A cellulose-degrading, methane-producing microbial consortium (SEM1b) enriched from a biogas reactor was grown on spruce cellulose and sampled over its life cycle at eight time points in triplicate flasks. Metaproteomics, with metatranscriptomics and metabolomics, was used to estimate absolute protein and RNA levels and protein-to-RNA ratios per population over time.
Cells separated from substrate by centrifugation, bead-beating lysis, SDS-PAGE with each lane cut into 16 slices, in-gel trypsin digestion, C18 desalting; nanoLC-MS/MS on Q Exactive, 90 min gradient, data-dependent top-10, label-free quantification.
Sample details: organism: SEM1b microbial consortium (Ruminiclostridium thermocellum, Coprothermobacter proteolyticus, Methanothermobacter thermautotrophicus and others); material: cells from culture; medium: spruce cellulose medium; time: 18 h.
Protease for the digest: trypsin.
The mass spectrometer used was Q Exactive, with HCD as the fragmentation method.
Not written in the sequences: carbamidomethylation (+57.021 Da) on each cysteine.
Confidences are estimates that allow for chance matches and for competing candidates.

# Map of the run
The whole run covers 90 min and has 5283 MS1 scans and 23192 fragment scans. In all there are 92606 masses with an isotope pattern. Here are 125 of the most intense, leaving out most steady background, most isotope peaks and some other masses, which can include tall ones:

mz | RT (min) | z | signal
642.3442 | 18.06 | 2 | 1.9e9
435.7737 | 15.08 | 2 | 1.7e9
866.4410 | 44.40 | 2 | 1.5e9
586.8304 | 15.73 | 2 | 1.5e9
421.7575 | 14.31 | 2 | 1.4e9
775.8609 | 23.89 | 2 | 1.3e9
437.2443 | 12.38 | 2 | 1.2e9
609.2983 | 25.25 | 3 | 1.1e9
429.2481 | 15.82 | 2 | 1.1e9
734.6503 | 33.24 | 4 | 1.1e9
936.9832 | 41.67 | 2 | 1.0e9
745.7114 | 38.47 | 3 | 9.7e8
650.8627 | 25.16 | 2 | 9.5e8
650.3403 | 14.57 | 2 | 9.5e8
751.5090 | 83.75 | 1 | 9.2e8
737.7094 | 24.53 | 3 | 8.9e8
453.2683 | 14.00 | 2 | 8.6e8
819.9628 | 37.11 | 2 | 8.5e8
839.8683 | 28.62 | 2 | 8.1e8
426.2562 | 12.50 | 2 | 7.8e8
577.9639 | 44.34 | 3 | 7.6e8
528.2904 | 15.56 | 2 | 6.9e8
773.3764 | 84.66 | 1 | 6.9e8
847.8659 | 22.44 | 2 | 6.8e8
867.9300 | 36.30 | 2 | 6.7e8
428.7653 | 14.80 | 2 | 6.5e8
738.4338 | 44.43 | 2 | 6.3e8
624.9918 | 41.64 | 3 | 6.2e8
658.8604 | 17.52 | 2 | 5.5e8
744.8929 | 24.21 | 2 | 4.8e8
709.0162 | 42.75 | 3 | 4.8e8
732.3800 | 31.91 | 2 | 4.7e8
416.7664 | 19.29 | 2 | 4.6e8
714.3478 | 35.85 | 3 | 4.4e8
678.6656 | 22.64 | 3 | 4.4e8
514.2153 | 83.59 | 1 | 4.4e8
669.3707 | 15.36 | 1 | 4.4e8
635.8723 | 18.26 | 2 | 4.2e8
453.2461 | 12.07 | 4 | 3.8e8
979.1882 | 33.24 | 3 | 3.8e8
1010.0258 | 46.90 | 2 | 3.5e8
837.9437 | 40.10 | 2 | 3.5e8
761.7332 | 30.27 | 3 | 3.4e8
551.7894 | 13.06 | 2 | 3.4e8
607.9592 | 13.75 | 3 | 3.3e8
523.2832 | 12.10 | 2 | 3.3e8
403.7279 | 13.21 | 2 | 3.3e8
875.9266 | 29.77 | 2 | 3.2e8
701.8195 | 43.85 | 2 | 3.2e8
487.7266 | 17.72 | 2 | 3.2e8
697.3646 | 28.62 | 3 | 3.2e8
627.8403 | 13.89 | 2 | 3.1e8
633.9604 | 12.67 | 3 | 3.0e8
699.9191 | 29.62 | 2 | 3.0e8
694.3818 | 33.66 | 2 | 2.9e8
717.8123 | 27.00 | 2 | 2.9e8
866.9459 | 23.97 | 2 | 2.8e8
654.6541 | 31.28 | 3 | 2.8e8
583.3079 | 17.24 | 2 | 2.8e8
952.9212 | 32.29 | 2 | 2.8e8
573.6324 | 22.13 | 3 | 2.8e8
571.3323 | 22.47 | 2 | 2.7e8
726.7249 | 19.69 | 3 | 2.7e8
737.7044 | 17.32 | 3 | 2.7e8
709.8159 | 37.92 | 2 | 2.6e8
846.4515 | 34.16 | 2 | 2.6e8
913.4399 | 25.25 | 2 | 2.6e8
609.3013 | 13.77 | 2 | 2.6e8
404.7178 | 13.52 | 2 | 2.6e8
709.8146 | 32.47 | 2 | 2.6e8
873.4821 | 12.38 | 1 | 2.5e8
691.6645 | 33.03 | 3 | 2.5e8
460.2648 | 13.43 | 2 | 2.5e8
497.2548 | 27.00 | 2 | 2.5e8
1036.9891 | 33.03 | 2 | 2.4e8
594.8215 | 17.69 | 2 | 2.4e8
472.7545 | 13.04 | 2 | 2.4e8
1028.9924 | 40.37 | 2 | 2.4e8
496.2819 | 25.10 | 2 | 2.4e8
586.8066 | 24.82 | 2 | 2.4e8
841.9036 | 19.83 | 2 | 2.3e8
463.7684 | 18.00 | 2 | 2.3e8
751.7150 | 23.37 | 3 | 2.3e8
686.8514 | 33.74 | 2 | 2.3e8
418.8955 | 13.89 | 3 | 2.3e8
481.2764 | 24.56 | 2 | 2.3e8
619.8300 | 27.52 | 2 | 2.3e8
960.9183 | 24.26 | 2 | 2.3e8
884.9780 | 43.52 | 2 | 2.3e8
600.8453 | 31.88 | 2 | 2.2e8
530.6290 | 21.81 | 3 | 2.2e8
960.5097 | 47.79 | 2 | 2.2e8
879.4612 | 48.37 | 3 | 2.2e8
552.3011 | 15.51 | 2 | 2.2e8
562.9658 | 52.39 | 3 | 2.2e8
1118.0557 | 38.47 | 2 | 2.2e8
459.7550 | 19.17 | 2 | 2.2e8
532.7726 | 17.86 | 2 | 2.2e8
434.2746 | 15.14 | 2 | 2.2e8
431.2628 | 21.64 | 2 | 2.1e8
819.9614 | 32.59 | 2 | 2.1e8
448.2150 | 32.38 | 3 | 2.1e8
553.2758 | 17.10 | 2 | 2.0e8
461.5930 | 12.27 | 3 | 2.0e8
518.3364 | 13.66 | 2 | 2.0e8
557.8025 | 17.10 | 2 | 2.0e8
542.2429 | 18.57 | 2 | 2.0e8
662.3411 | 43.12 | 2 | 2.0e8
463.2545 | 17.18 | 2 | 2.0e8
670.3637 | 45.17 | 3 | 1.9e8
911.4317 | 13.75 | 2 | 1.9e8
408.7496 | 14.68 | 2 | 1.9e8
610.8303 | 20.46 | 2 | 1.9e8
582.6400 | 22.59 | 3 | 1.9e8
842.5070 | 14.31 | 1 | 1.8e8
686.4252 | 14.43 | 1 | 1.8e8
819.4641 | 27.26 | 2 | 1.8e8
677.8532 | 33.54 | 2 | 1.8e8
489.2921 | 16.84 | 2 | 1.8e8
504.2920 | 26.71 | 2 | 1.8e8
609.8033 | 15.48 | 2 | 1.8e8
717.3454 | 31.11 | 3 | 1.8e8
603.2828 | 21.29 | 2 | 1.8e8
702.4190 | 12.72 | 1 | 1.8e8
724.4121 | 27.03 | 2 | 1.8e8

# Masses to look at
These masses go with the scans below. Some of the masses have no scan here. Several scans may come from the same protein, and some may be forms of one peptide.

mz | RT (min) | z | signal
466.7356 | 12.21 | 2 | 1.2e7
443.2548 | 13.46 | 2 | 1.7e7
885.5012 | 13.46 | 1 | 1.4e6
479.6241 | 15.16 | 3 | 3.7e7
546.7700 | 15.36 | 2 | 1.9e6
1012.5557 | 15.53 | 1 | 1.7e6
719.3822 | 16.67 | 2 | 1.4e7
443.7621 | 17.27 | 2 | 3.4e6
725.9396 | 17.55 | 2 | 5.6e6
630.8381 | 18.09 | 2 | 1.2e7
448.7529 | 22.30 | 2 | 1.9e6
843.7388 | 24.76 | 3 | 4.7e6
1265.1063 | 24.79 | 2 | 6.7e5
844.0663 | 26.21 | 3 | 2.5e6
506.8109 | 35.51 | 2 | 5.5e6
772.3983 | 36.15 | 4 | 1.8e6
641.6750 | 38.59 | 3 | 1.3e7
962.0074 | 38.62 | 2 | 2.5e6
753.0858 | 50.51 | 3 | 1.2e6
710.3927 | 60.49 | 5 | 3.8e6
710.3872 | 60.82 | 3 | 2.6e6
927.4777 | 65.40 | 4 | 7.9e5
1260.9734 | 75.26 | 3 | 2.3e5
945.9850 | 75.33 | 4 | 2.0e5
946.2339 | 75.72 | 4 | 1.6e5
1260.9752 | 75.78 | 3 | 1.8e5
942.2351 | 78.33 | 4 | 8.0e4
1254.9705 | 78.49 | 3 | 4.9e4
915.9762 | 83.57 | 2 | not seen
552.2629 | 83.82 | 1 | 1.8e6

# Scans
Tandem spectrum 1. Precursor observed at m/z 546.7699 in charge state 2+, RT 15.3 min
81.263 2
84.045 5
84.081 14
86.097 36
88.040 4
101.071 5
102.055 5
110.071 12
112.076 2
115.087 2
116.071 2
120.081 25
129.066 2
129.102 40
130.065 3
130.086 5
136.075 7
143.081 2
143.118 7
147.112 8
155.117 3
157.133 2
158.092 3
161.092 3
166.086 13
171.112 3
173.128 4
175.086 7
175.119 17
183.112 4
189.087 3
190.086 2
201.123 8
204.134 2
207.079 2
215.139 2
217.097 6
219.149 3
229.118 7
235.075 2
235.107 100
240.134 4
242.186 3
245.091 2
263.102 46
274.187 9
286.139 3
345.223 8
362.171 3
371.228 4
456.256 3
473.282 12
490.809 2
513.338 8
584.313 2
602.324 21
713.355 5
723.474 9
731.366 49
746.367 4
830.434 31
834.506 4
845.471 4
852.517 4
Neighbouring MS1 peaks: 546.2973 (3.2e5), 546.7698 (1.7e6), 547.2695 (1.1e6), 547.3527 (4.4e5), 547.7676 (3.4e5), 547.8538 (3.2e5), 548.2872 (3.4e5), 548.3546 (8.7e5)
Fragment matches:
235.107 a2
731.366 y6
263.102 b2
86.097 L/I immonium
830.434 y7
120.081 F immonium
602.324 y5
175.119 y1
473.282 y4
201.123 internal-VE-CO
345.223 y3
229.118 internal-VE
143.118 internal-GI-CO
101.071 Q immonium
84.045 E-H2O immonium
713.355 y6-H2O
102.055 E immonium
88.040 a1
171.112 internal-GI
362.171 b3
158.092 y1-NH3
456.256 y4-NH3
245.091 b2-H2O
584.313 y5-H2O
Best candidate: DFVEEQGIR
Est. probability: 0.99
Other possibilities: n/a

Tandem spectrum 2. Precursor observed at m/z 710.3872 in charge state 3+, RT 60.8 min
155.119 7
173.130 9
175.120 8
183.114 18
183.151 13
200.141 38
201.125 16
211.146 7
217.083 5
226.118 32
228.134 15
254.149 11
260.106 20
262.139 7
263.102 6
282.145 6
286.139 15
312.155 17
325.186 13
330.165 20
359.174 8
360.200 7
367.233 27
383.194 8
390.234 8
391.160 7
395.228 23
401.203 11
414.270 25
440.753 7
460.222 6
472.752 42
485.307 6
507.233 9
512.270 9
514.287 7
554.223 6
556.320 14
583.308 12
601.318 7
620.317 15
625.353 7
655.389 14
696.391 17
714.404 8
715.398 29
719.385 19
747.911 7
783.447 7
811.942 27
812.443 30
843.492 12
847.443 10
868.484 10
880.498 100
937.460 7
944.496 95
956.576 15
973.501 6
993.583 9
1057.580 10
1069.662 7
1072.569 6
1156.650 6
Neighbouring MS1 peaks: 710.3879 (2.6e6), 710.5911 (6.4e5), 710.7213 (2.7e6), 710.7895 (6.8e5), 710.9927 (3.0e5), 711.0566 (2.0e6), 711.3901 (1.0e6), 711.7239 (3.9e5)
Fragment matches:
880.498 y8-CH4SO
944.496 y8
472.752 y8++
330.165 b3
719.385 y6
183.114 b2-H2O
312.155 b3-H2O
696.391 b7-H2O
201.125 b2
620.317 y5
556.320 y5-CH4SO
655.389 y6-CH4SO
325.186 internal-PQV
583.308 b6-H2O
401.203 internal-SELA
1057.580 y9
847.443 y7
993.583 y9-CH4SO
173.130 a2
507.233 y4
359.174 internal-MQV
714.404 b7
175.120 y1
360.200 y3
601.318 b6
783.447 y7-CH4SO
514.287 b5
440.753 y8-CH4SO++
973.501 b9
1156.650 y10
1072.569 b10
460.222 internal-SIMQ
Best candidate: LSELASIMQVLPQVLM(+15.99)NAR
Est. probability: 0.99
Other possibilities: n/a

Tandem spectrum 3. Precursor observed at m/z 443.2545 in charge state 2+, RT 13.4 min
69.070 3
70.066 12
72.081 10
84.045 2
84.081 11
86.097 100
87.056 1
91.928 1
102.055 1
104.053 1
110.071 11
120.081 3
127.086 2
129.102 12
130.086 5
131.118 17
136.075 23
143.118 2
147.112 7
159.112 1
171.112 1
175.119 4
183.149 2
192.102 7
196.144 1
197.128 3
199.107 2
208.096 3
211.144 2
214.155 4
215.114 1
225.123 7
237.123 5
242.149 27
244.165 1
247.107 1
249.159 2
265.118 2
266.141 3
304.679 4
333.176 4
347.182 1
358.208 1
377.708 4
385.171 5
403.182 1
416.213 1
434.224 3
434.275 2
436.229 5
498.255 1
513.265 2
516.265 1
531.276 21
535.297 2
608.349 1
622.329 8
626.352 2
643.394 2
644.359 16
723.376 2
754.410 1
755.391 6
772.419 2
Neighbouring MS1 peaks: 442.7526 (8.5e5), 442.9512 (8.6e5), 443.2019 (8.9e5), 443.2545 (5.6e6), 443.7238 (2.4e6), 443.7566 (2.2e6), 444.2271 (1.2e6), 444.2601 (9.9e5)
Fragment matches:
86.097 L/I immonium
242.149 b2
531.276 y5
644.359 y6
70.066 P immonium
129.102 y1-H2O
84.081 K-NH3 immonium
147.112 y1
225.123 b2-NH3
755.391 y7-NH3
385.171 internal-PTGE
130.086 y1-NH3
333.176 y3
214.155 a2
377.708 y7-H2O++
266.141 y5++
434.224 y4
772.419 y7
626.352 y6-H2O
513.265 y5-H2O
199.107 internal-PT
84.045 E-H2O immonium
211.144 internal-LP
434.275 b4-H2O
183.149 internal-LP-CO
102.055 E immonium
171.112 internal-PT-CO
754.410 y7-H2O
416.213 y4-H2O
Best candidate: IQLPTGEK
Est. probability: 0.99
Other possibilities: n/a

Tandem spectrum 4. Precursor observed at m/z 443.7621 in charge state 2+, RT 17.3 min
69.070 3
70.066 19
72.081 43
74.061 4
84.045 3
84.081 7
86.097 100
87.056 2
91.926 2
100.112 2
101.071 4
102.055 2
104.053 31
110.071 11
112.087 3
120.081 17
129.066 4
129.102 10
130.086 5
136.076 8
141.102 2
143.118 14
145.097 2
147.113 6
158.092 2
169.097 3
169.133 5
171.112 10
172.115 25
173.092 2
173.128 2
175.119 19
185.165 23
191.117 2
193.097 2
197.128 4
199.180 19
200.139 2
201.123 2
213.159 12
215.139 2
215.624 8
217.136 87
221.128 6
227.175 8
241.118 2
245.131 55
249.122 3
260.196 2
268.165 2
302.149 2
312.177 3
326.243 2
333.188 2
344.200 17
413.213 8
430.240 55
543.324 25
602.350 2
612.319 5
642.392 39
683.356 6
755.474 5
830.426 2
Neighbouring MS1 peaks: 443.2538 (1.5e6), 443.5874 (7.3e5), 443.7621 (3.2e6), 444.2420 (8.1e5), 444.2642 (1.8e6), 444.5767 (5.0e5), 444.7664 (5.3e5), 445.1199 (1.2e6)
Fragment matches:
86.097 L/I immonium
217.136 a2
245.131 b2
430.240 y4
72.081 V immonium
642.392 y6
104.053 M immonium
543.324 y5
185.165 internal-LV-CO
70.066 P immonium
175.119 y1
344.200 b3
213.159 internal-LV
215.624 y4++
413.213 y4-NH3
755.474 y7
112.087 R-NH3 immonium
169.097 internal-PA
158.092 y1-NH3
333.188 y3
141.102 internal-PA-CO
Best candidate: MLVIPASR
Est. probability: 0.99
Other possibilities: n/a
Another precursor seems to contribute: ILVATFASNVHR, 3+, precursor 443.25. Ions: b2 227.175, y2 312.177, b3 326.243, y5 612.319, y6 683.356, y7 830.426

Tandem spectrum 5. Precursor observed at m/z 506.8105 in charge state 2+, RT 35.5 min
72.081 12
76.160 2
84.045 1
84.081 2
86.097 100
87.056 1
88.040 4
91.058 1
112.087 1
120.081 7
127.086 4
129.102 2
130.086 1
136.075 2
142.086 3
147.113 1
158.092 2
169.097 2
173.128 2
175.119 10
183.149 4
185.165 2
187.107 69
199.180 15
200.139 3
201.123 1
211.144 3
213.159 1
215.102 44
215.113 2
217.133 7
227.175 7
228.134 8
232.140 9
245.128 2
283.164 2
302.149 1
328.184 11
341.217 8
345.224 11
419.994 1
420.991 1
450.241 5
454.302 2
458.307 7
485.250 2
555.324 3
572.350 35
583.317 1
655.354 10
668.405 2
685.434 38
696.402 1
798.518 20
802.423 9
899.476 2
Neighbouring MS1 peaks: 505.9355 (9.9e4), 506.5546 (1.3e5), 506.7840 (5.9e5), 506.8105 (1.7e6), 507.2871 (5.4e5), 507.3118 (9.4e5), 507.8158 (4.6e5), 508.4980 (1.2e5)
Fragment matches:
86.097 L/I immonium
187.107 a2
215.102 b2
685.434 y6
572.350 y5
798.518 y7
199.180 internal-IL-CO
72.081 V immonium
345.224 y3
328.184 b3
175.119 y1
232.140 y2
228.134 internal-LN
341.217 internal-ILN
458.307 y4
227.175 internal-IL
88.040 a1
200.139 internal-LN-CO
158.092 y1-NH3
215.113 y2-NH3
185.165 internal-VI-CO
454.302 internal-ILNI
112.087 R-NH3 immonium
87.056 N immonium
213.159 internal-VI
Best candidate: DVILNIIGR
Est. probability: 0.99
Other possibilities: n/a
Another precursor seems to contribute: LPFGIYFR, 2+, precursor 506.78. Ions: b2 211.144, y3 485.250, y5 655.354, y6 802.423, y7 899.476

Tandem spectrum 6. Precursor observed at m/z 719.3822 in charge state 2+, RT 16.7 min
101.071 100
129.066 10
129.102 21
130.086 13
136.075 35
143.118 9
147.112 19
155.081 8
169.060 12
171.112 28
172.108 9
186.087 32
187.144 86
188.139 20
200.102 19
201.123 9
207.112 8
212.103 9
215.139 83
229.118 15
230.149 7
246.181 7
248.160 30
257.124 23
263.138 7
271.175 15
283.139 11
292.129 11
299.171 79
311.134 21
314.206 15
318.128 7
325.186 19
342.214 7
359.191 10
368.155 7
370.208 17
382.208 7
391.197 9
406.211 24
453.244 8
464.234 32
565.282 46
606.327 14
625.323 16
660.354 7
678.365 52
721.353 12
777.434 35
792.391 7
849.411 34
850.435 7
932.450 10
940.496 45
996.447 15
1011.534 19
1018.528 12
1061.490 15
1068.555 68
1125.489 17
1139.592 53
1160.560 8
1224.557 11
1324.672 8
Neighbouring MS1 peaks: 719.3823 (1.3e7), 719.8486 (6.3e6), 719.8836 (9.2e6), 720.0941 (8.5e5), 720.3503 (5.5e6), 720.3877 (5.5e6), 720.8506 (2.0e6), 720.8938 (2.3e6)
Fragment matches:
101.071 Q immonium
299.171 b3
1068.555 y10
1139.592 y11
678.365 y6
565.282 y5
940.496 y8
136.075 Y immonium
777.434 y7
186.087 internal-GQ
464.234 y4
248.160 y2
171.112 b2
257.124 internal-GQA
129.102 y1-H2O
200.102 internal-QA
147.112 y1
1011.534 y9
370.208 b4
625.323 y12-H2O++
271.175 a3
130.086 y1-NH3
292.129 internal-GAY
129.066 internal-AG
359.191 y3-H2O
143.118 a2
391.197 internal-GAYV
172.108 internal-QA-CO
1324.672 y13
342.214 a4
230.149 y2-H2O
318.128 internal-TSE
263.138 internal-YV
660.354 y6-H2O
Best candidate: LGQAGAYVLTSETK
Est. probability: 0.99
Other possibilities: n/a
Another precursor seems to contribute: TLVEM(+15.99)GADSICVK, 2+, precursor 719.85. Ions: b2 215.139, y2 246.181, b3 314.206, y3 406.211, y5 606.327, y6 721.353, y7 792.391, y8 849.411, y9 996.447, y10 1125.489, y11 1224.557

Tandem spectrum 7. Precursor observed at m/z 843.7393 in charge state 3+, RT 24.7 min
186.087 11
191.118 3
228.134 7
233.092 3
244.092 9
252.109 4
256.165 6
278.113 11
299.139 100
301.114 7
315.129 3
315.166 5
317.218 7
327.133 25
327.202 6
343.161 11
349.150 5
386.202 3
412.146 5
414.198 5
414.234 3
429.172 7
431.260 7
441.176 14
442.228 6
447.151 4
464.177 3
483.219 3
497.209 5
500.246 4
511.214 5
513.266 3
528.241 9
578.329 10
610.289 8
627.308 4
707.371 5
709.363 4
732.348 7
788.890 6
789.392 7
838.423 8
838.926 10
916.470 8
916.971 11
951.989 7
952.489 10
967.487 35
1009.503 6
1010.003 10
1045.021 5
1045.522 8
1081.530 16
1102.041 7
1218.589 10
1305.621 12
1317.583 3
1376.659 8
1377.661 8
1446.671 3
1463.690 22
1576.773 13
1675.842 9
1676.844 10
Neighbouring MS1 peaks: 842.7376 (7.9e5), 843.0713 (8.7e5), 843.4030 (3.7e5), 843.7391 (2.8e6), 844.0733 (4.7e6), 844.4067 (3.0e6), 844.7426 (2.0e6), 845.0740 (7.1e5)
Fragment matches:
299.139 a2
967.487 y8
327.133 b2
1463.690 y13
1081.530 y9
441.176 b3
1576.773 y14
1305.621 y11
916.971 y17++ 13C
186.087 internal-NA
278.113 internal-YN
343.161 internal-DAGV
578.329 y5
838.926 y15++ 13C
952.489 y18++ 13C
1676.844 y15 13C
1010.003 y19++ 13C
1218.589 y10
1675.842 y15
244.092 internal-DAG
916.470 y17++
1045.522 y20++ 13C
838.423 y15++
1377.661 y12 13C
1376.659 y12
228.134 internal-AGV
317.218 y3
951.989 y18++
1102.041 y21++
431.260 y4
789.392 y14++ 13C
732.348 y13++
301.114 internal-NAD
1009.503 y19++
788.890 y14++
256.165 internal-GVV
327.202 internal-AGVV
349.150 internal-YNA
707.371 y6
1045.021 y20++
252.109 internal-HN
414.234 y4-NH3
1446.671 y13-NH3
315.129 internal-ADAG
464.177 internal-YNAD
Best candidate: YYNADAGVVISASHNPYEFNGIK
Est. probability: 0.99
Other possibilities: n/a

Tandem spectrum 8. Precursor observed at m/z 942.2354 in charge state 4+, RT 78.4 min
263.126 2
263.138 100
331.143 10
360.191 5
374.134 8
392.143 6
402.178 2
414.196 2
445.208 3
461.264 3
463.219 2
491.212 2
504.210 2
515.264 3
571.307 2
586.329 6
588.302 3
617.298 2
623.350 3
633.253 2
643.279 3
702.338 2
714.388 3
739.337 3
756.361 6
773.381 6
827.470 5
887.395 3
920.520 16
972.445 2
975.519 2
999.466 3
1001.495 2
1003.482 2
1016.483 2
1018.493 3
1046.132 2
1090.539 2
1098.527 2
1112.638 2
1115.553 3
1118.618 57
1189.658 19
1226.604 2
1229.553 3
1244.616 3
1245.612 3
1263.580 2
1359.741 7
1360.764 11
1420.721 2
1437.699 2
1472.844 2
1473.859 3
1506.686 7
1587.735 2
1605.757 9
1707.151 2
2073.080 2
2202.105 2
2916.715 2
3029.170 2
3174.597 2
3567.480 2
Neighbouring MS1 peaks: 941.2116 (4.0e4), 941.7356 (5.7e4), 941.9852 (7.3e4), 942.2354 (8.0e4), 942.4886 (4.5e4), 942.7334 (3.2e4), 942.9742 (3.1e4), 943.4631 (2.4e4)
Fragment matches:
1118.618 y10
1189.658 y11
920.520 y8
331.143 internal-GLC
586.329 y11-H2O++
1245.612 b13 13C
999.466 b10-H2O
445.208 internal-MLEA
1473.859 y14 13C
623.350 y5
1244.616 b13
1472.844 y14
402.178 internal-AGLC
1226.604 b13-H2O
504.210 b5
617.298 b6
Best candidate: ISGDMLEASLVAGLCSVGAEVACLGIAPTPTVAYLTR at M+3
Est. probability: 0.90
Other possibilities: n/a

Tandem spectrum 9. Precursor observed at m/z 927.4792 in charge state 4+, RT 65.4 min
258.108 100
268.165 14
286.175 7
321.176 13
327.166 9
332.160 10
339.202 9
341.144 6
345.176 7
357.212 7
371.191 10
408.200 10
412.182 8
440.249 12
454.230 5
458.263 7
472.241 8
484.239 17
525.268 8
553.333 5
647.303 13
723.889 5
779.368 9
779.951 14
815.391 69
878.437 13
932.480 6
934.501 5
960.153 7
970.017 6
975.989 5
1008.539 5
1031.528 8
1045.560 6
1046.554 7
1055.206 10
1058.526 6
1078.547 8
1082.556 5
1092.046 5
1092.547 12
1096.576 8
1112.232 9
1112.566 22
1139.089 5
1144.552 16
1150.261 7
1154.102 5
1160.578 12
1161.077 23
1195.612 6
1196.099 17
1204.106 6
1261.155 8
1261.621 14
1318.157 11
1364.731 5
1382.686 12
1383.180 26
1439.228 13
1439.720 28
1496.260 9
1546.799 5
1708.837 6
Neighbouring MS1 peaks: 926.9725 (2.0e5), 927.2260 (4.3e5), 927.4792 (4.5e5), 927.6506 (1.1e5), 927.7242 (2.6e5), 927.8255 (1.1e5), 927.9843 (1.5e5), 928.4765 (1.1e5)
Fragment matches:
258.108 b3
815.391 y7
1439.720 y25++ 13C
1383.180 y24++ 13C
1161.077 y20++ 13C
1112.566 y30+++ 13C
484.239 y4
1196.099 y21++
1144.552 y10
1261.621 y22++
268.165 internal-ALT-H2O
647.303 y5
1439.228 y25++
321.176 y3
1382.686 y24++
1160.578 y20++
1092.547 y19++ 13C
1318.157 y23++
371.191 b4
408.200 y7++
332.160 internal-PAY
1112.232 y30+++
525.268 b6-H2O
1078.547 y29+++
472.241 b5
286.175 internal-ALT
357.212 internal-AALT
345.176 internal-TAAT
970.017 y17++
454.230 b5-H2O
1092.046 y19++
Best candidate: DAALTAATILEIMAHEDRPLSELVSELPAYYSSK at M+2
Est. probability: 0.90
Other possibilities: n/a

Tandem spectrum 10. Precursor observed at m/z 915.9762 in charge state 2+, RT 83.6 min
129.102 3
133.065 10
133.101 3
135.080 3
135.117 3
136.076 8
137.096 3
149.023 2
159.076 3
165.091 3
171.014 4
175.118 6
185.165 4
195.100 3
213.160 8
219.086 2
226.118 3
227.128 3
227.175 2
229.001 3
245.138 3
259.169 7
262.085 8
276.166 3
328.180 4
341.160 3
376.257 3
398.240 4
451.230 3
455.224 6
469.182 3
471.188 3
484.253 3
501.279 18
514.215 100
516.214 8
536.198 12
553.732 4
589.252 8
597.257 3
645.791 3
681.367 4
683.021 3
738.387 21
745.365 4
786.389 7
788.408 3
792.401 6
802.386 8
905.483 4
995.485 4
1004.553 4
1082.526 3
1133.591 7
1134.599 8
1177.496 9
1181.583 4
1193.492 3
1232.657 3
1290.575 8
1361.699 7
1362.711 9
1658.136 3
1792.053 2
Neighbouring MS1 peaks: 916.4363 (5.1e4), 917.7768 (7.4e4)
Fragment matches: -
Best candidate: no peptide assigned

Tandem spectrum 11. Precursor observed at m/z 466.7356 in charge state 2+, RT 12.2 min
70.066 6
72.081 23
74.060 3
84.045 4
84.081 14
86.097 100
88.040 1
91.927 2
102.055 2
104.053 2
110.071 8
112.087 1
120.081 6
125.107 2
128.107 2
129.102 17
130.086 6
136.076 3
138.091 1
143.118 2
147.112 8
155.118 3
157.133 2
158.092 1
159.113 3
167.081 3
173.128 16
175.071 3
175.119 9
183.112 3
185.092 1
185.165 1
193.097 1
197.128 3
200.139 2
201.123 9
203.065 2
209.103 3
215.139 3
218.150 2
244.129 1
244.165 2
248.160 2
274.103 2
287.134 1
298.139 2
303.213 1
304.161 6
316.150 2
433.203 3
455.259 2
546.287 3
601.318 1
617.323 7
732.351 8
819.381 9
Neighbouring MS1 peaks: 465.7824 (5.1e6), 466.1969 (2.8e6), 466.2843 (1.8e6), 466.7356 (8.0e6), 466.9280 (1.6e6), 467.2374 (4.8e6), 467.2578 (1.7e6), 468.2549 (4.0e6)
Fragment matches:
86.097 L/I immonium
173.128 a2
175.119 y1
201.123 b2
819.381 y7
732.351 y6
617.323 y5
304.161 y2
84.045 E-H2O immonium
546.287 y4
433.203 y3
183.112 b2-H2O
175.071 internal-SD-CO
274.103 internal-SDA
102.055 E immonium
203.065 internal-SD
316.150 b3
298.139 b3-H2O
88.040 D immonium
158.092 y1-NH3
112.087 R-NH3 immonium
287.134 y2-NH3
Best candidate: LSDALEER
Est. probability: 0.99
Other possibilities: n/a

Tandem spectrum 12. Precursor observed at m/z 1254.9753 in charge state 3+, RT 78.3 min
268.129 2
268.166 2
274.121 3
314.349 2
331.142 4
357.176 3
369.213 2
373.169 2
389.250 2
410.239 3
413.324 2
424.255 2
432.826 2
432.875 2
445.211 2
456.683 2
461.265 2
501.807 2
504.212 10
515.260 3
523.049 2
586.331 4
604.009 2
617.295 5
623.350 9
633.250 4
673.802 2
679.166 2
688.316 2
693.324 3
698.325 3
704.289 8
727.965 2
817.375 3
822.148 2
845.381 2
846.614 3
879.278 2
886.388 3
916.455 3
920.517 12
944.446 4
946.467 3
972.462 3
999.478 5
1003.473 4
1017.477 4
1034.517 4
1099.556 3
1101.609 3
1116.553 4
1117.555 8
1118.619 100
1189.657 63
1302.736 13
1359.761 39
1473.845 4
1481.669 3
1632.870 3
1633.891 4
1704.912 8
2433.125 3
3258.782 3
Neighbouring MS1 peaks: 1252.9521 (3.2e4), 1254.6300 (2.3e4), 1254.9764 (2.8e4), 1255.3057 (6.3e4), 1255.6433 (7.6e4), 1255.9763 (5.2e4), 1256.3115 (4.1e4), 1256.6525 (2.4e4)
Fragment matches:
1118.619 y10
1189.657 y11
1359.761 y13
1302.736 y12
920.517 y8
504.212 b5
623.350 y5
617.295 b6
999.478 b10-H2O
1116.553 b11
331.142 internal-GLC
586.331 y11-H2O++
1017.477 b10
817.375 b8
886.388 b9-H2O
274.121 internal-LC
1632.870 y15
357.176 internal-VGAE
373.169 b4
389.250 y3
369.213 internal-PTVA
445.211 internal-MLEA
Best candidate: ISGDMLEASLVAGLCSVGAEVACLGIAPTPTVAYLTR
Est. probability: 0.90
Other possibilities: n/a

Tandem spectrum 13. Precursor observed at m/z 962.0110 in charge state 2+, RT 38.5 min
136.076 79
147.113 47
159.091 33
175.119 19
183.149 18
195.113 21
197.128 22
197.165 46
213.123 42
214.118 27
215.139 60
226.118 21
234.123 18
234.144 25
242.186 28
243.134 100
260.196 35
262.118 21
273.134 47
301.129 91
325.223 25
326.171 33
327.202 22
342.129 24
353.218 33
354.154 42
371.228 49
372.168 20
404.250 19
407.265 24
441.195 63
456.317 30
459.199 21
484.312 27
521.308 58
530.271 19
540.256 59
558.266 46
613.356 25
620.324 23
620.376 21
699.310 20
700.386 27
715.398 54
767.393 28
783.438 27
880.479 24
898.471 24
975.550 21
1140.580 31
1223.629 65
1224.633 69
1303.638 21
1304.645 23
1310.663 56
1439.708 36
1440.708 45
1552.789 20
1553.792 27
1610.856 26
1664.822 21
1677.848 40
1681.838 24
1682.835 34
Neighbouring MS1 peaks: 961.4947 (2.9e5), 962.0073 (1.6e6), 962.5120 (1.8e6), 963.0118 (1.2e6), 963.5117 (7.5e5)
Fragment matches:
136.076 Y immonium
1224.633 y10 13C
1223.629 y10
441.195 internal-PLDD
521.308 y4
1310.663 y11
371.228 b3
147.113 y1
1440.708 y12 13C
1439.708 y12
260.196 y2
1682.835 y14 13C
353.218 b3-H2O
326.171 internal-PLD
1140.580 b10
456.317 a4
242.186 b2
484.312 b4
783.438 y6
700.386 b6
1553.792 y13 13C
613.356 b5
407.265 y3
1681.838 y14
898.471 y7
1304.645 b11 13C
1303.638 b11
620.376 y5
1552.789 y13
Best candidate: KIEIESPLDDYVNFIK
Est. probability: 0.99
Other possibilities: n/a

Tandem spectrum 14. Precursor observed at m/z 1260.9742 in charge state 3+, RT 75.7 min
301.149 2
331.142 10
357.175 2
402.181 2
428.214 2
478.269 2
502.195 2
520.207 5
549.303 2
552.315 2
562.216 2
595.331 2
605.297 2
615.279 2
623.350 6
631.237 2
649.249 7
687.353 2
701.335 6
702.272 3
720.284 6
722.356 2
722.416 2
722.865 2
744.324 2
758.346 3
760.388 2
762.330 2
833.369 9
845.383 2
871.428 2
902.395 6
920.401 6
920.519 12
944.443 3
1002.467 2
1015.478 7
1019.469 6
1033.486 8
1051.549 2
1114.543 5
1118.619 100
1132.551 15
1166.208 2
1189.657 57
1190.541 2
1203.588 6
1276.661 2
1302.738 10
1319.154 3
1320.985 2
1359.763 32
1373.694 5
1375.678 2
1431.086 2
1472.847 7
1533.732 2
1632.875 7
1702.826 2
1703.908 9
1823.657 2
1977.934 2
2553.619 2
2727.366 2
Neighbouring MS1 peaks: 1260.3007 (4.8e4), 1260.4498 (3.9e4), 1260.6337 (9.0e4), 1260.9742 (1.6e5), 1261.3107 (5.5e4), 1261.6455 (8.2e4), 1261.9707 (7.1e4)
Fragment matches:
1118.619 y10
1189.657 y11
1359.763 y13
1132.551 b11
920.519 y8
331.142 internal-GLC
1302.738 y12
1703.908 y16
833.369 b8
1033.486 b10
1472.847 y14
1015.478 b10-H2O
1632.875 y15
1203.588 b12
623.350 y5
902.395 b9-H2O
920.401 b9
1373.694 b14
520.207 b5
1114.543 b11-H2O
595.331 y11++
357.175 internal-VGAE
1533.732 b15
552.315 y4
744.324 b7-H2O
762.330 b7
722.416 y6
615.279 b6-H2O
402.181 internal-AGLC
502.195 b5-H2O
Best candidate: ISGDM(+15.99)LEASLVAGLCSVGAEVACLGIAPTPTVAYLTR at M+2
Est. probability: 0.98
Other possibilities: n/a

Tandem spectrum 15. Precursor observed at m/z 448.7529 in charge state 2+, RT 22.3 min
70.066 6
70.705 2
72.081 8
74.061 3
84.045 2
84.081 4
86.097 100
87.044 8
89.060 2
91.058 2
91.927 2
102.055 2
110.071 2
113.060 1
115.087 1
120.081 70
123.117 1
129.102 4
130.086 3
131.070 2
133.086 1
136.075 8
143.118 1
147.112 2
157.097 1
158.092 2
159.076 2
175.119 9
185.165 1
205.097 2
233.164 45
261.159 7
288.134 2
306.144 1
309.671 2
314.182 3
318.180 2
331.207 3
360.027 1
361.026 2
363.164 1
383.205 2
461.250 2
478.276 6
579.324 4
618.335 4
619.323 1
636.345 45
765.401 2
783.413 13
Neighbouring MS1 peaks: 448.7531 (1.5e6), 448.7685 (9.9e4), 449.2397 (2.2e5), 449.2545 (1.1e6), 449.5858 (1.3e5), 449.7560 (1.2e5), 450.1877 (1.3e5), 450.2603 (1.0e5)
Fragment matches:
86.097 L/I immonium
120.081 F immonium
233.164 a2
636.345 y6
783.413 y7
175.119 y1
72.081 V immonium
261.159 b2
478.276 y4
129.102 internal-GV-CO
618.335 y6-H2O
579.324 y5
331.207 y3
314.182 y3-NH3
74.061 T immonium
158.092 y1-NH3
205.097 internal-FG
288.134 internal-FGT-H2O
765.401 y7-H2O
383.205 y7-H2O++
309.671 y6-H2O++
461.250 y4-NH3
159.076 internal-GT
318.180 b3
619.323 y6-NH3
306.144 internal-FGT
157.097 internal-GV
363.164 internal-GTFG
Best candidate: LFGTFGVR
Est. probability: 0.99
Other possibilities: n/a

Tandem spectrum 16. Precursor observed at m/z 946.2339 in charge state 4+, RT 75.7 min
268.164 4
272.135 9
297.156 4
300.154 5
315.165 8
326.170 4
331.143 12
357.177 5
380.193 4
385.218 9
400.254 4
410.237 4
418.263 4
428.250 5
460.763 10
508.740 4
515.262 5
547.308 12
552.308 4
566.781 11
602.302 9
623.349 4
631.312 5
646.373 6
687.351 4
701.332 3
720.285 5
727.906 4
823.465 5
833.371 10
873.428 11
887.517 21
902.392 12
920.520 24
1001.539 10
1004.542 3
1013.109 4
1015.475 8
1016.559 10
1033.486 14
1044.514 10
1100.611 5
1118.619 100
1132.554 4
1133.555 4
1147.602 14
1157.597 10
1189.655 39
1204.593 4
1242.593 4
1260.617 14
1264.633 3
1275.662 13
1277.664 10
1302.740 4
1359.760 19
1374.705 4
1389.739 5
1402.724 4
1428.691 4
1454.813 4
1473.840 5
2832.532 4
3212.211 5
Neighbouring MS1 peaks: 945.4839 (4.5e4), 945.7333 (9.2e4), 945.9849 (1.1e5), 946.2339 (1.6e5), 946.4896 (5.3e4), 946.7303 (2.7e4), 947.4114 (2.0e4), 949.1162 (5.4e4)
Fragment matches:
1118.619 y10
1189.655 y11
920.520 y8
1359.760 y13
1033.486 b10
1260.617 b13
331.143 internal-GLC
902.392 b9-H2O
460.763 y8++
833.371 b8
1015.475 b10-H2O
315.165 internal-SVGA
823.465 y7
300.154 internal-AEV
1100.611 y10-H2O
357.177 internal-VGAE
1302.740 y12
1242.593 b13-H2O
1133.555 b11 13C
1132.554 b11
623.349 y5
552.308 y4
1004.542 y9-NH3
Best candidate: ISGDM(+15.99)LEASLVAGLCSVGAEVACLGIAPTPTVAYLTR at M+3
Est. probability: 0.90
Other possibilities: n/a

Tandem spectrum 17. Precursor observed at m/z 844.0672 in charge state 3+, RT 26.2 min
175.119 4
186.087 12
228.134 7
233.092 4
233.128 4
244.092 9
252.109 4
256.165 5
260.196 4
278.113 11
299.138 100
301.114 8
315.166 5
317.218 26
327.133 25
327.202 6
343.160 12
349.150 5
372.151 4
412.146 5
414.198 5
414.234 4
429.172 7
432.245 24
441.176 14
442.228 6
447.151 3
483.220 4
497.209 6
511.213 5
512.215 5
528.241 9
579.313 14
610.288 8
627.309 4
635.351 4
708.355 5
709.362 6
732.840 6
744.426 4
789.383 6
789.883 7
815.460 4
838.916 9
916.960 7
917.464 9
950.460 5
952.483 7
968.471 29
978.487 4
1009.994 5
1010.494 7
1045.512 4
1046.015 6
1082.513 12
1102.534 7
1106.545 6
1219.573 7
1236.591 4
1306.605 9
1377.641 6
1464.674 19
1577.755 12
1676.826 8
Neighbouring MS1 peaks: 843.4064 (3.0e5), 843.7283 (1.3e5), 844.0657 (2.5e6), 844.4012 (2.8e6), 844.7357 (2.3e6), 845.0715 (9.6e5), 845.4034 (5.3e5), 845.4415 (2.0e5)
Against scan 7, this peptide measures about 0.98 Da heavier. The peaks in common include scan 7's b2, b3 and y3. Shifted by that mass: scan 7's y4 to 432.245, y5 to 579.313, y6 to 708.355, y8 to 968.471, y9 to 1082.513.
Fragment matches:
299.138 a2
968.471 y8
317.218 y3
327.133 b2
432.245 y4
1464.674 y13
579.313 y5
441.176 b3
1082.513 y9
1577.755 y14
343.160 internal-DAGV
186.087 internal-NA
278.113 internal-YN
1306.605 y11
244.092 internal-DAG
917.464 y17++ 13C
838.916 y15++
301.114 internal-NAD
1676.826 y15
610.288 y10++
1219.573 y10
1102.534 y21++
1010.494 y19++ 13C
916.960 y17++
228.134 internal-AGV
789.883 y14++ 13C
952.483 y18++
732.840 y13++
327.202 internal-AGVV
1377.641 y12
789.383 y14++
1046.015 y20++ 13C
512.215 b4
708.355 y6
349.150 internal-YNA
256.165 internal-GVV
1009.994 y19++
950.460 y8-H2O
260.196 y2
252.109 internal-HN
414.234 y4-H2O
1045.512 y20++
372.151 internal-NADA
Best candidate: YYNADAGVVISASHNPYEFN(+0.98)GIK
Est. probability: 0.99
Other possibilities: n/a

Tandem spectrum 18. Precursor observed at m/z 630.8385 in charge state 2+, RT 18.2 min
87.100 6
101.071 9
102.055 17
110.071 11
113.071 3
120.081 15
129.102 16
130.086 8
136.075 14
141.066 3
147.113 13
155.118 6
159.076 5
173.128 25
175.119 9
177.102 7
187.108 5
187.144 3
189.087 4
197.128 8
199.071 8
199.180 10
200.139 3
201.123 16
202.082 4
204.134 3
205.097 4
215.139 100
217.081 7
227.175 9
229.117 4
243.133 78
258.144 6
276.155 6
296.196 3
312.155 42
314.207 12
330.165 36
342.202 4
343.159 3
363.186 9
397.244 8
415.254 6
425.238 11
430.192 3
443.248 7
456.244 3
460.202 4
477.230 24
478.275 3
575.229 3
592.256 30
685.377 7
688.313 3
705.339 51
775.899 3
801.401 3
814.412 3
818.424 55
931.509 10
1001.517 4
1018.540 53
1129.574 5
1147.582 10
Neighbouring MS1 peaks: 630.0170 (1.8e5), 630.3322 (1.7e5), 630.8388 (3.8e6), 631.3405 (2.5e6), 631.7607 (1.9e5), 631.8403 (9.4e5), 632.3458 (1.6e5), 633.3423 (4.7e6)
Fragment matches:
215.139 a2
243.133 b2
818.424 y7
1018.540 y9
705.339 y6
312.155 b3-H2O
330.165 b3
592.256 y5
173.128 internal-SI-CO
477.230 y4
102.055 E immonium
201.123 internal-SI
129.102 y1-H2O
147.113 y1
314.207 internal-SII
425.238 b4-H2O
199.180 internal-II-CO
1147.582 y10
931.509 y8
227.175 internal-II
363.186 y3
130.086 y1-NH3
199.071 internal-ES-H2O
217.081 internal-ES
443.248 b4
415.254 a4
258.144 y2-H2O
276.155 y2
1129.574 y10-H2O
202.082 internal-NS
460.202 y4-NH3
1001.517 y9-NH3
342.202 internal-ILD
229.117 internal-LD
189.087 internal-ES-CO
343.159 internal-LDN
688.313 y6-NH3
575.229 y5-NH3
456.244 internal-ILDN
430.192 internal-LDNS
801.401 y7-NH3
296.196 internal-SII-H2O
Best candidate: IESIILDNSEK
Est. probability: 0.99
Other possibilities: n/a

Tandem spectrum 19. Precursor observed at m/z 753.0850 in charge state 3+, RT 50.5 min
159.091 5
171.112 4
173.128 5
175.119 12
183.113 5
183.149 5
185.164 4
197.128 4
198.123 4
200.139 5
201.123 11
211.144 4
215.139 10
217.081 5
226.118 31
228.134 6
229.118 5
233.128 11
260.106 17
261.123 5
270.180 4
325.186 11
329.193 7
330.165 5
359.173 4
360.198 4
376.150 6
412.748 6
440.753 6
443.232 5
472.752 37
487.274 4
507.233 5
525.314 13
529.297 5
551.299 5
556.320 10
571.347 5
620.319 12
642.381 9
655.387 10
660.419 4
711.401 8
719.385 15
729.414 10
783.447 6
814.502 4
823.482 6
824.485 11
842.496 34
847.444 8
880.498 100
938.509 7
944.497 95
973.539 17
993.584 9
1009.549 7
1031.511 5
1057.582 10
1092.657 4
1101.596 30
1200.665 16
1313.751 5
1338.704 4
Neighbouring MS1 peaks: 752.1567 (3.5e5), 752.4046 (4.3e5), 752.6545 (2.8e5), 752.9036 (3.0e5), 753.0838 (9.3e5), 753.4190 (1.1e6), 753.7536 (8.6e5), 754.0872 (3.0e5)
Relative to scan 2, this peptide measures about 128.09 Da heavier. The peaks in common include that scan's y3, y4, y5, y6, y7, y8, y8++ and y9. Moved by the same mass: scan 2's b5 to 642.381 (b6 here), b6 to 729.414 (b7 here), b7 to 842.496 (b8 here), b9 to 1101.596 (b10 here), b10 to 1200.665 (b11 here).
Fragment matches:
880.498 y8-CH4SO
944.497 y8
472.752 y8++
842.496 b8
226.118 internal-PQ
1101.596 b10
260.106 internal-MQ
973.539 b9
1200.665 b11
719.385 y6
175.119 y1
620.319 y5
824.485 b8-H2O
201.123 internal-LS
325.186 internal-PQV
729.414 b7
655.387 y6-CH4SO
1057.582 y9
556.320 y5-CH4SO
642.381 b6
993.584 y9-CH4SO
711.401 b7-H2O
847.444 y7
440.753 y8-CH4SO++
228.134 internal-QV
783.447 y7-CH4SO
412.748 b8-H2O++
1313.751 b12
200.139 internal-QV-CO
183.149 internal-LP-CO
571.347 b5
507.233 y4
551.299 b10++
217.081 internal-SE
173.128 internal-LS-CO
330.165 internal-LSE
529.297 y9++
183.113 internal-LS-H2O
198.123 internal-PQ-CO
487.274 b9++
360.198 y3
814.502 a8
1092.657 y10-CH4SO
211.144 internal-LP
359.173 internal-MQV
Best candidate: KLSELASIMQVLPQVLM(+15.99)NAR
Est. probability: 0.99
Other possibilities: n/a

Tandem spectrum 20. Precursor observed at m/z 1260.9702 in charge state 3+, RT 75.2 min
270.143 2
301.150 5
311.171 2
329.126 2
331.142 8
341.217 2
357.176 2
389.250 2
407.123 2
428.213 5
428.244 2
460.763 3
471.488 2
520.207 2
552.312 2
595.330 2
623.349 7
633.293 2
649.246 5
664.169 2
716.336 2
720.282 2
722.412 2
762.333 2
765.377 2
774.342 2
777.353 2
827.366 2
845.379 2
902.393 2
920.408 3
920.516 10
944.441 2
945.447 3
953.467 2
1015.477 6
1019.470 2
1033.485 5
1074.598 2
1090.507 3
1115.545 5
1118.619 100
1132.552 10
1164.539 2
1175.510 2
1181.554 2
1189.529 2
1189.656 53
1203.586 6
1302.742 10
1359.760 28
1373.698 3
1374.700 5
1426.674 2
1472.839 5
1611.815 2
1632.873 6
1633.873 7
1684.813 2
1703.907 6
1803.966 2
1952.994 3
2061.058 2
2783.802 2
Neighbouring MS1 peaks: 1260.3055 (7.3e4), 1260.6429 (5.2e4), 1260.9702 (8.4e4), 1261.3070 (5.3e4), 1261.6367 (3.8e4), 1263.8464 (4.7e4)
Fragment matches:
1118.619 y10
1189.656 y11
1359.760 y13
1302.742 y12
1132.552 b11
920.516 y8
331.142 internal-GLC
623.349 y5
1633.873 y15 13C
1703.907 y16
1203.586 b12
1632.873 y15
1015.477 b10-H2O
1374.700 b14 13C
1033.485 b10
1472.839 y14
920.408 b9
1373.698 b14
460.763 y8++
762.333 b7
389.250 y3
902.393 b9-H2O
407.123 internal-SGDM(+15.99)
520.207 b5
595.330 y11++
633.293 b6
357.176 internal-VGAE
722.412 y6
270.143 internal-APT
341.217 internal-LVAG
552.312 y4
Best candidate: ISGDM(+15.99)LEASLVAGLCSVGAEVACLGIAPTPTVAYLTR at M+2
Est. probability: 0.99
Other possibilities: n/a

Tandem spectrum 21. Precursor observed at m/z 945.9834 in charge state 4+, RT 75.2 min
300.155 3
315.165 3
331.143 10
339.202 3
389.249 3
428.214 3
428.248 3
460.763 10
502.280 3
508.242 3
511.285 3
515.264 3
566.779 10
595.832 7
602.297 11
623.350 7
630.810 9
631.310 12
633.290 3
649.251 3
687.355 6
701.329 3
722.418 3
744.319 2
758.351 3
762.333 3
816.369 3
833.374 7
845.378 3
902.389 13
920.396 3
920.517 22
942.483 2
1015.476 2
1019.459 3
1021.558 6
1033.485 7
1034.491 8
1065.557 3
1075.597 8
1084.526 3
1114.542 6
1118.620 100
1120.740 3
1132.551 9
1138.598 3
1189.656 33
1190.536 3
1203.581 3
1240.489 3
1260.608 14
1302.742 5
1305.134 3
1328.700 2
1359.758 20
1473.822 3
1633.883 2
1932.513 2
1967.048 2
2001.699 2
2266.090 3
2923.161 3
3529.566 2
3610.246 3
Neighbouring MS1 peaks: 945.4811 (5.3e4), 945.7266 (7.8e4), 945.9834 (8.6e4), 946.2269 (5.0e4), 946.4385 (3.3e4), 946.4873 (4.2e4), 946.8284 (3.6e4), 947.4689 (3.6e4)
Fragment matches:
1118.620 y10
1189.656 y11
920.517 y8
1359.758 y13
1260.608 b13
902.389 b9-H2O
460.763 y8++
331.143 internal-GLC
1132.551 b11
1034.491 b10 13C
833.374 b8
623.350 y5
1033.485 b10
1021.558 y9
1114.542 b11-H2O
1302.742 y12
339.202 internal-GIAP
920.396 b9
502.280 y9-H2O++
1203.581 b12
300.155 internal-AEV
511.285 y9++
762.333 b7
722.418 y6
389.249 y3
315.165 internal-SVGA
633.290 b6
1015.476 b10-H2O
744.319 b7-H2O
Best candidate: ISGDM(+15.99)LEASLVAGLCSVGAEVACLGIAPTPTVAYLTR at M+2
Est. probability: 0.90
Other possibilities: n/a

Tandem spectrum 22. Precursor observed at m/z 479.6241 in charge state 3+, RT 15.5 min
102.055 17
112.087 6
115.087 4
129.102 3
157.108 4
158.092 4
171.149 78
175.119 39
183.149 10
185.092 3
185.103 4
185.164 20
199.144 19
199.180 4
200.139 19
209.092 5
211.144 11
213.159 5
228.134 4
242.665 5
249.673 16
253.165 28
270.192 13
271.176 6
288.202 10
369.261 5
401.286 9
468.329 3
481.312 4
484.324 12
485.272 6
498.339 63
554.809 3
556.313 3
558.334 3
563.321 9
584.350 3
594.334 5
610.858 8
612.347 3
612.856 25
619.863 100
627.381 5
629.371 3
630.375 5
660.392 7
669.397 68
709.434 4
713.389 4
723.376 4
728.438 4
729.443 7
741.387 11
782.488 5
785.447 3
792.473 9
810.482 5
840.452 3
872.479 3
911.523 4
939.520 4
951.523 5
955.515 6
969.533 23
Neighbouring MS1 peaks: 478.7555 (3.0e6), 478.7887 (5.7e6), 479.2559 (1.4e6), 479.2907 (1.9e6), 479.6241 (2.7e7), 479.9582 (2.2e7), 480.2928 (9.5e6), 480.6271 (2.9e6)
Fragment matches:
669.397 y12++
175.119 y1
612.856 y11++
185.164 a2
102.055 E immonium
484.324 y4
660.392 y12-H2O++
112.087 R-NH3 immonium
955.515 y9
242.665 y4++
213.159 b2
369.261 y3-H2O
158.092 y1-NH3
157.108 y1-H2O
840.452 y8-H2O
556.313 y10++
Best candidate: VLIRPSGTEPLVR
Est. probability: 0.95
Other possibilities: n/a

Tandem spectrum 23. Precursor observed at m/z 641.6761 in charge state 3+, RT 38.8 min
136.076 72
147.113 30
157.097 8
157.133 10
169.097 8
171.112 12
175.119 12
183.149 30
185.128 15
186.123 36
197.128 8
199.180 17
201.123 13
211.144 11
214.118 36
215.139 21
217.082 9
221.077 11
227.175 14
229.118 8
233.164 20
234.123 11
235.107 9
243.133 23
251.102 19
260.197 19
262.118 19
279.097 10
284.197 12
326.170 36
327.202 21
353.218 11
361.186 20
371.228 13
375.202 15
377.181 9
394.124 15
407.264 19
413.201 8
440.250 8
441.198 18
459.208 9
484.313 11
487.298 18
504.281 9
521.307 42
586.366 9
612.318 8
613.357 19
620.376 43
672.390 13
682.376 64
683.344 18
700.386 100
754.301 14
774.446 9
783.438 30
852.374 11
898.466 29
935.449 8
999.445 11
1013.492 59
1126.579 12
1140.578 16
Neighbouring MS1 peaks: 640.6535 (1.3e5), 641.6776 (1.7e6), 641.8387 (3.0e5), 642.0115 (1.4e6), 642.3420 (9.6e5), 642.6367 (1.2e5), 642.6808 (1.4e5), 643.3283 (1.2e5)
The same neutral mass as scan 13, in a different charge state and at about the same time. Shared peaks include that scan's b10, y1, y2, y3, y4, y5, y6 and y7.
Fragment matches:
700.386 b6
136.076 Y immonium
682.376 b6-H2O
1013.492 y8
620.376 y5
521.307 y4
214.118 internal-VN
326.170 internal-PLD
186.123 internal-VN-CO
183.149 internal-PL-CO
147.113 y1
783.438 y6
898.466 y7
243.133 internal-IE
215.139 internal-IE-CO
361.186 internal-VNF
251.102 internal-DY-CO
260.197 y2
407.264 y3
262.118 internal-NF
613.357 b5
441.198 internal-PLDD
1140.578 b10
375.202 internal-NFI
394.124 internal-DDY
371.228 b3
672.390 a6
201.123 internal-LD-CO
1126.579 y9
211.144 internal-PL
353.218 b3-H2O
484.313 b4
234.123 internal-NF-CO
279.097 internal-DY
504.281 y4-NH3
217.082 internal-ES
459.208 internal-EIES
377.181 internal-YVN
413.201 internal-SPLD
612.318 y10++
229.118 internal-LD
Best candidate: KIEIESPLDDYVNFIK
Est. probability: 0.99
Other possibilities: n/a

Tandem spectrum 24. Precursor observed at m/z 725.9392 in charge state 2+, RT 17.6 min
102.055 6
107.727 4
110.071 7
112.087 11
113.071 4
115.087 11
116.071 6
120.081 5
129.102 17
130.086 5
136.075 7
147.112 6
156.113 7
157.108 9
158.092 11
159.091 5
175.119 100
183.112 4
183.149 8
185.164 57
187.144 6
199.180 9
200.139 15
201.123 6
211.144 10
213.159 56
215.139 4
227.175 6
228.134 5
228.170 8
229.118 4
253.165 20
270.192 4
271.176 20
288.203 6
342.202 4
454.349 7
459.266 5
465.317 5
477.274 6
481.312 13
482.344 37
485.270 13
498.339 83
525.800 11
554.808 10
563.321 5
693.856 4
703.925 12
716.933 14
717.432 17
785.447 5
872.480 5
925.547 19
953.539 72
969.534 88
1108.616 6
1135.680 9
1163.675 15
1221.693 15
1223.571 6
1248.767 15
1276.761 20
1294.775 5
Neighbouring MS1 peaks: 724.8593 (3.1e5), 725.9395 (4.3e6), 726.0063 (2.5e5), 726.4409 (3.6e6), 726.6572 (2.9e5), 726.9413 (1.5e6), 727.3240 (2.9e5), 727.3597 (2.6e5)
Fragment matches: -
Best candidate: unidentified

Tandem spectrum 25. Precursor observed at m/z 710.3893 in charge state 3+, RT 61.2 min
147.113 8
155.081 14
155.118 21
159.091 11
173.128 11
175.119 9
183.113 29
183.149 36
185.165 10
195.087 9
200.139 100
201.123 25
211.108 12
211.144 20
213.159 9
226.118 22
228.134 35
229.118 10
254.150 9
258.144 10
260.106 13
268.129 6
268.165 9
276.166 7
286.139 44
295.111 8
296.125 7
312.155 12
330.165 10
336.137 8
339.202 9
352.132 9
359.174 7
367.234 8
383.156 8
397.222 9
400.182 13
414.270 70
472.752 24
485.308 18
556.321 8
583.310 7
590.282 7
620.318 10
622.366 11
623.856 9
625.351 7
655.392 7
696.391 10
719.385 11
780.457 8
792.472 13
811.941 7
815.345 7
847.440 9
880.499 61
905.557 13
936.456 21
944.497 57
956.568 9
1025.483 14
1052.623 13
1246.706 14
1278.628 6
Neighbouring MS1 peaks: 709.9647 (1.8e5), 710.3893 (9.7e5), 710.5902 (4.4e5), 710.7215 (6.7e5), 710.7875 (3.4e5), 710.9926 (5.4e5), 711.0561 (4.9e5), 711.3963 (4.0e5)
Same precursor as scan 2 and at about the same time. Shared peaks include that scan's b2, b3, y1, y5, y6, y7, y8 and y8++.
Fragment matches:
880.499 y8-CH4SO
944.497 y8
183.113 b2-H2O
201.123 b2
472.752 y8++
312.155 b3-H2O
173.128 a2
719.385 y6
620.318 y5
330.165 b3
696.391 b7-H2O
175.119 y1
847.440 y7
339.202 internal-LPQ
556.321 y5-CH4SO
655.392 y6-CH4SO
359.174 internal-MQV
583.310 b6-H2O
Best candidate: LSELASIMQVLPQVLM(+15.99)NAR
Est. probability: 0.90
Other possibilities: n/a

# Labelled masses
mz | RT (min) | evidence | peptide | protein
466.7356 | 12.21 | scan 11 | LSDALEER | glmM
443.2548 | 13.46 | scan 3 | IQLPTGEK | glmM
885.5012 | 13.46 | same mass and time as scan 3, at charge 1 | IQLPTGEK | glmM
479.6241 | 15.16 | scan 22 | VLIRPSGTEPLVR | glmM
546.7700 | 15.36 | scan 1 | DFVEEQGIR | leuC
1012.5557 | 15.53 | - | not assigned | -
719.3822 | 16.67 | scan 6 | LGQAGAYVLTSETK | glmM
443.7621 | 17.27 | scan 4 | MLVIPASR | leuC
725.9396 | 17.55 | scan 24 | not assigned | -
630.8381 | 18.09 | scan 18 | IESIILDNSEK | glmM
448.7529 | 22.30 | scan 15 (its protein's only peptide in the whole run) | LFGTFGVR | glmM (rests on one peptide)
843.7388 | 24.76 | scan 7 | YYNADAGVVISASHNPYEFNGIK | glmM
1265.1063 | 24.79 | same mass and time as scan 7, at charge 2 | YYNADAGVVISASHNPYEFNGIK | glmM
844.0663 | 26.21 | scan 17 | YYNADAGVVISASHNPYEFN(+0.98)GIK | glmM
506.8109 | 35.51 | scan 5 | DVILNIIGR | leuC
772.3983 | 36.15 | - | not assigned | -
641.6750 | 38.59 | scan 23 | KIEIESPLDDYVNFIK | glmM
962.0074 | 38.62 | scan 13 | KIEIESPLDDYVNFIK | glmM
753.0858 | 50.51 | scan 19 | KLSELASIMQVLPQVLM(+15.99)NAR | glmM
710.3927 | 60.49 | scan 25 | LSELASIMQVLPQVLM(+15.99)NAR | glmM
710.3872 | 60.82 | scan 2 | LSELASIMQVLPQVLM(+15.99)NAR | glmM
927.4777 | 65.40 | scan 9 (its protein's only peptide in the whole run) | DAALTAATILEIMAHEDRPLSELVSELPAYYSSK at M+2 | glmM (rests on one peptide)
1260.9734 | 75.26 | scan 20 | ISGDM(+15.99)LEASLVAGLCSVGAEVACLGIAPTPTVAYLTR at M+2 | glmM
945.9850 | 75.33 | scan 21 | ISGDM(+15.99)LEASLVAGLCSVGAEVACLGIAPTPTVAYLTR at M+2 | glmM
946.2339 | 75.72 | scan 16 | ISGDM(+15.99)LEASLVAGLCSVGAEVACLGIAPTPTVAYLTR at M+3 | glmM
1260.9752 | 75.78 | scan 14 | ISGDM(+15.99)LEASLVAGLCSVGAEVACLGIAPTPTVAYLTR at M+2 | glmM
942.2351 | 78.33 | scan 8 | ISGDMLEASLVAGLCSVGAEVACLGIAPTPTVAYLTR at M+3 | glmM
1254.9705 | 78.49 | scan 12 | ISGDMLEASLVAGLCSVGAEVACLGIAPTPTVAYLTR | glmM
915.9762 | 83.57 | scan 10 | not assigned | -
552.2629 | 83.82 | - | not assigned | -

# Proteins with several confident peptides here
- Scans 1, 4 and 5: 3 peptides of Probable 3-isopropylmalate dehydratase large subunit (leuC, O27439, Methanothermobacter thermautotrophicus). These scans cover residues 84-92, 176-184 and 325-332 of its 419 residues.
- Scans 2, 3, 6, 7, 8, 11, 12, 13, 14, 16, 17, 18, 19, 20, 21, 22, 23 and 25: 10 peptides of Phosphoglucosamine mutase (glmM, A3DEL6, Acetivibrio thermocellus). These scans cover residues 26-39, 52-111, 120-146, 150-165, 359-378 and 410-422 of its 449 residues.
- Scans 9 and 15: 2 peptides of Phosphoglucosamine mutase (glmM, A0A7J4MWK8, Methanothermobacter thermautotrophicus). These scans cover residues 4-11 and 335-368 of its 455 residues.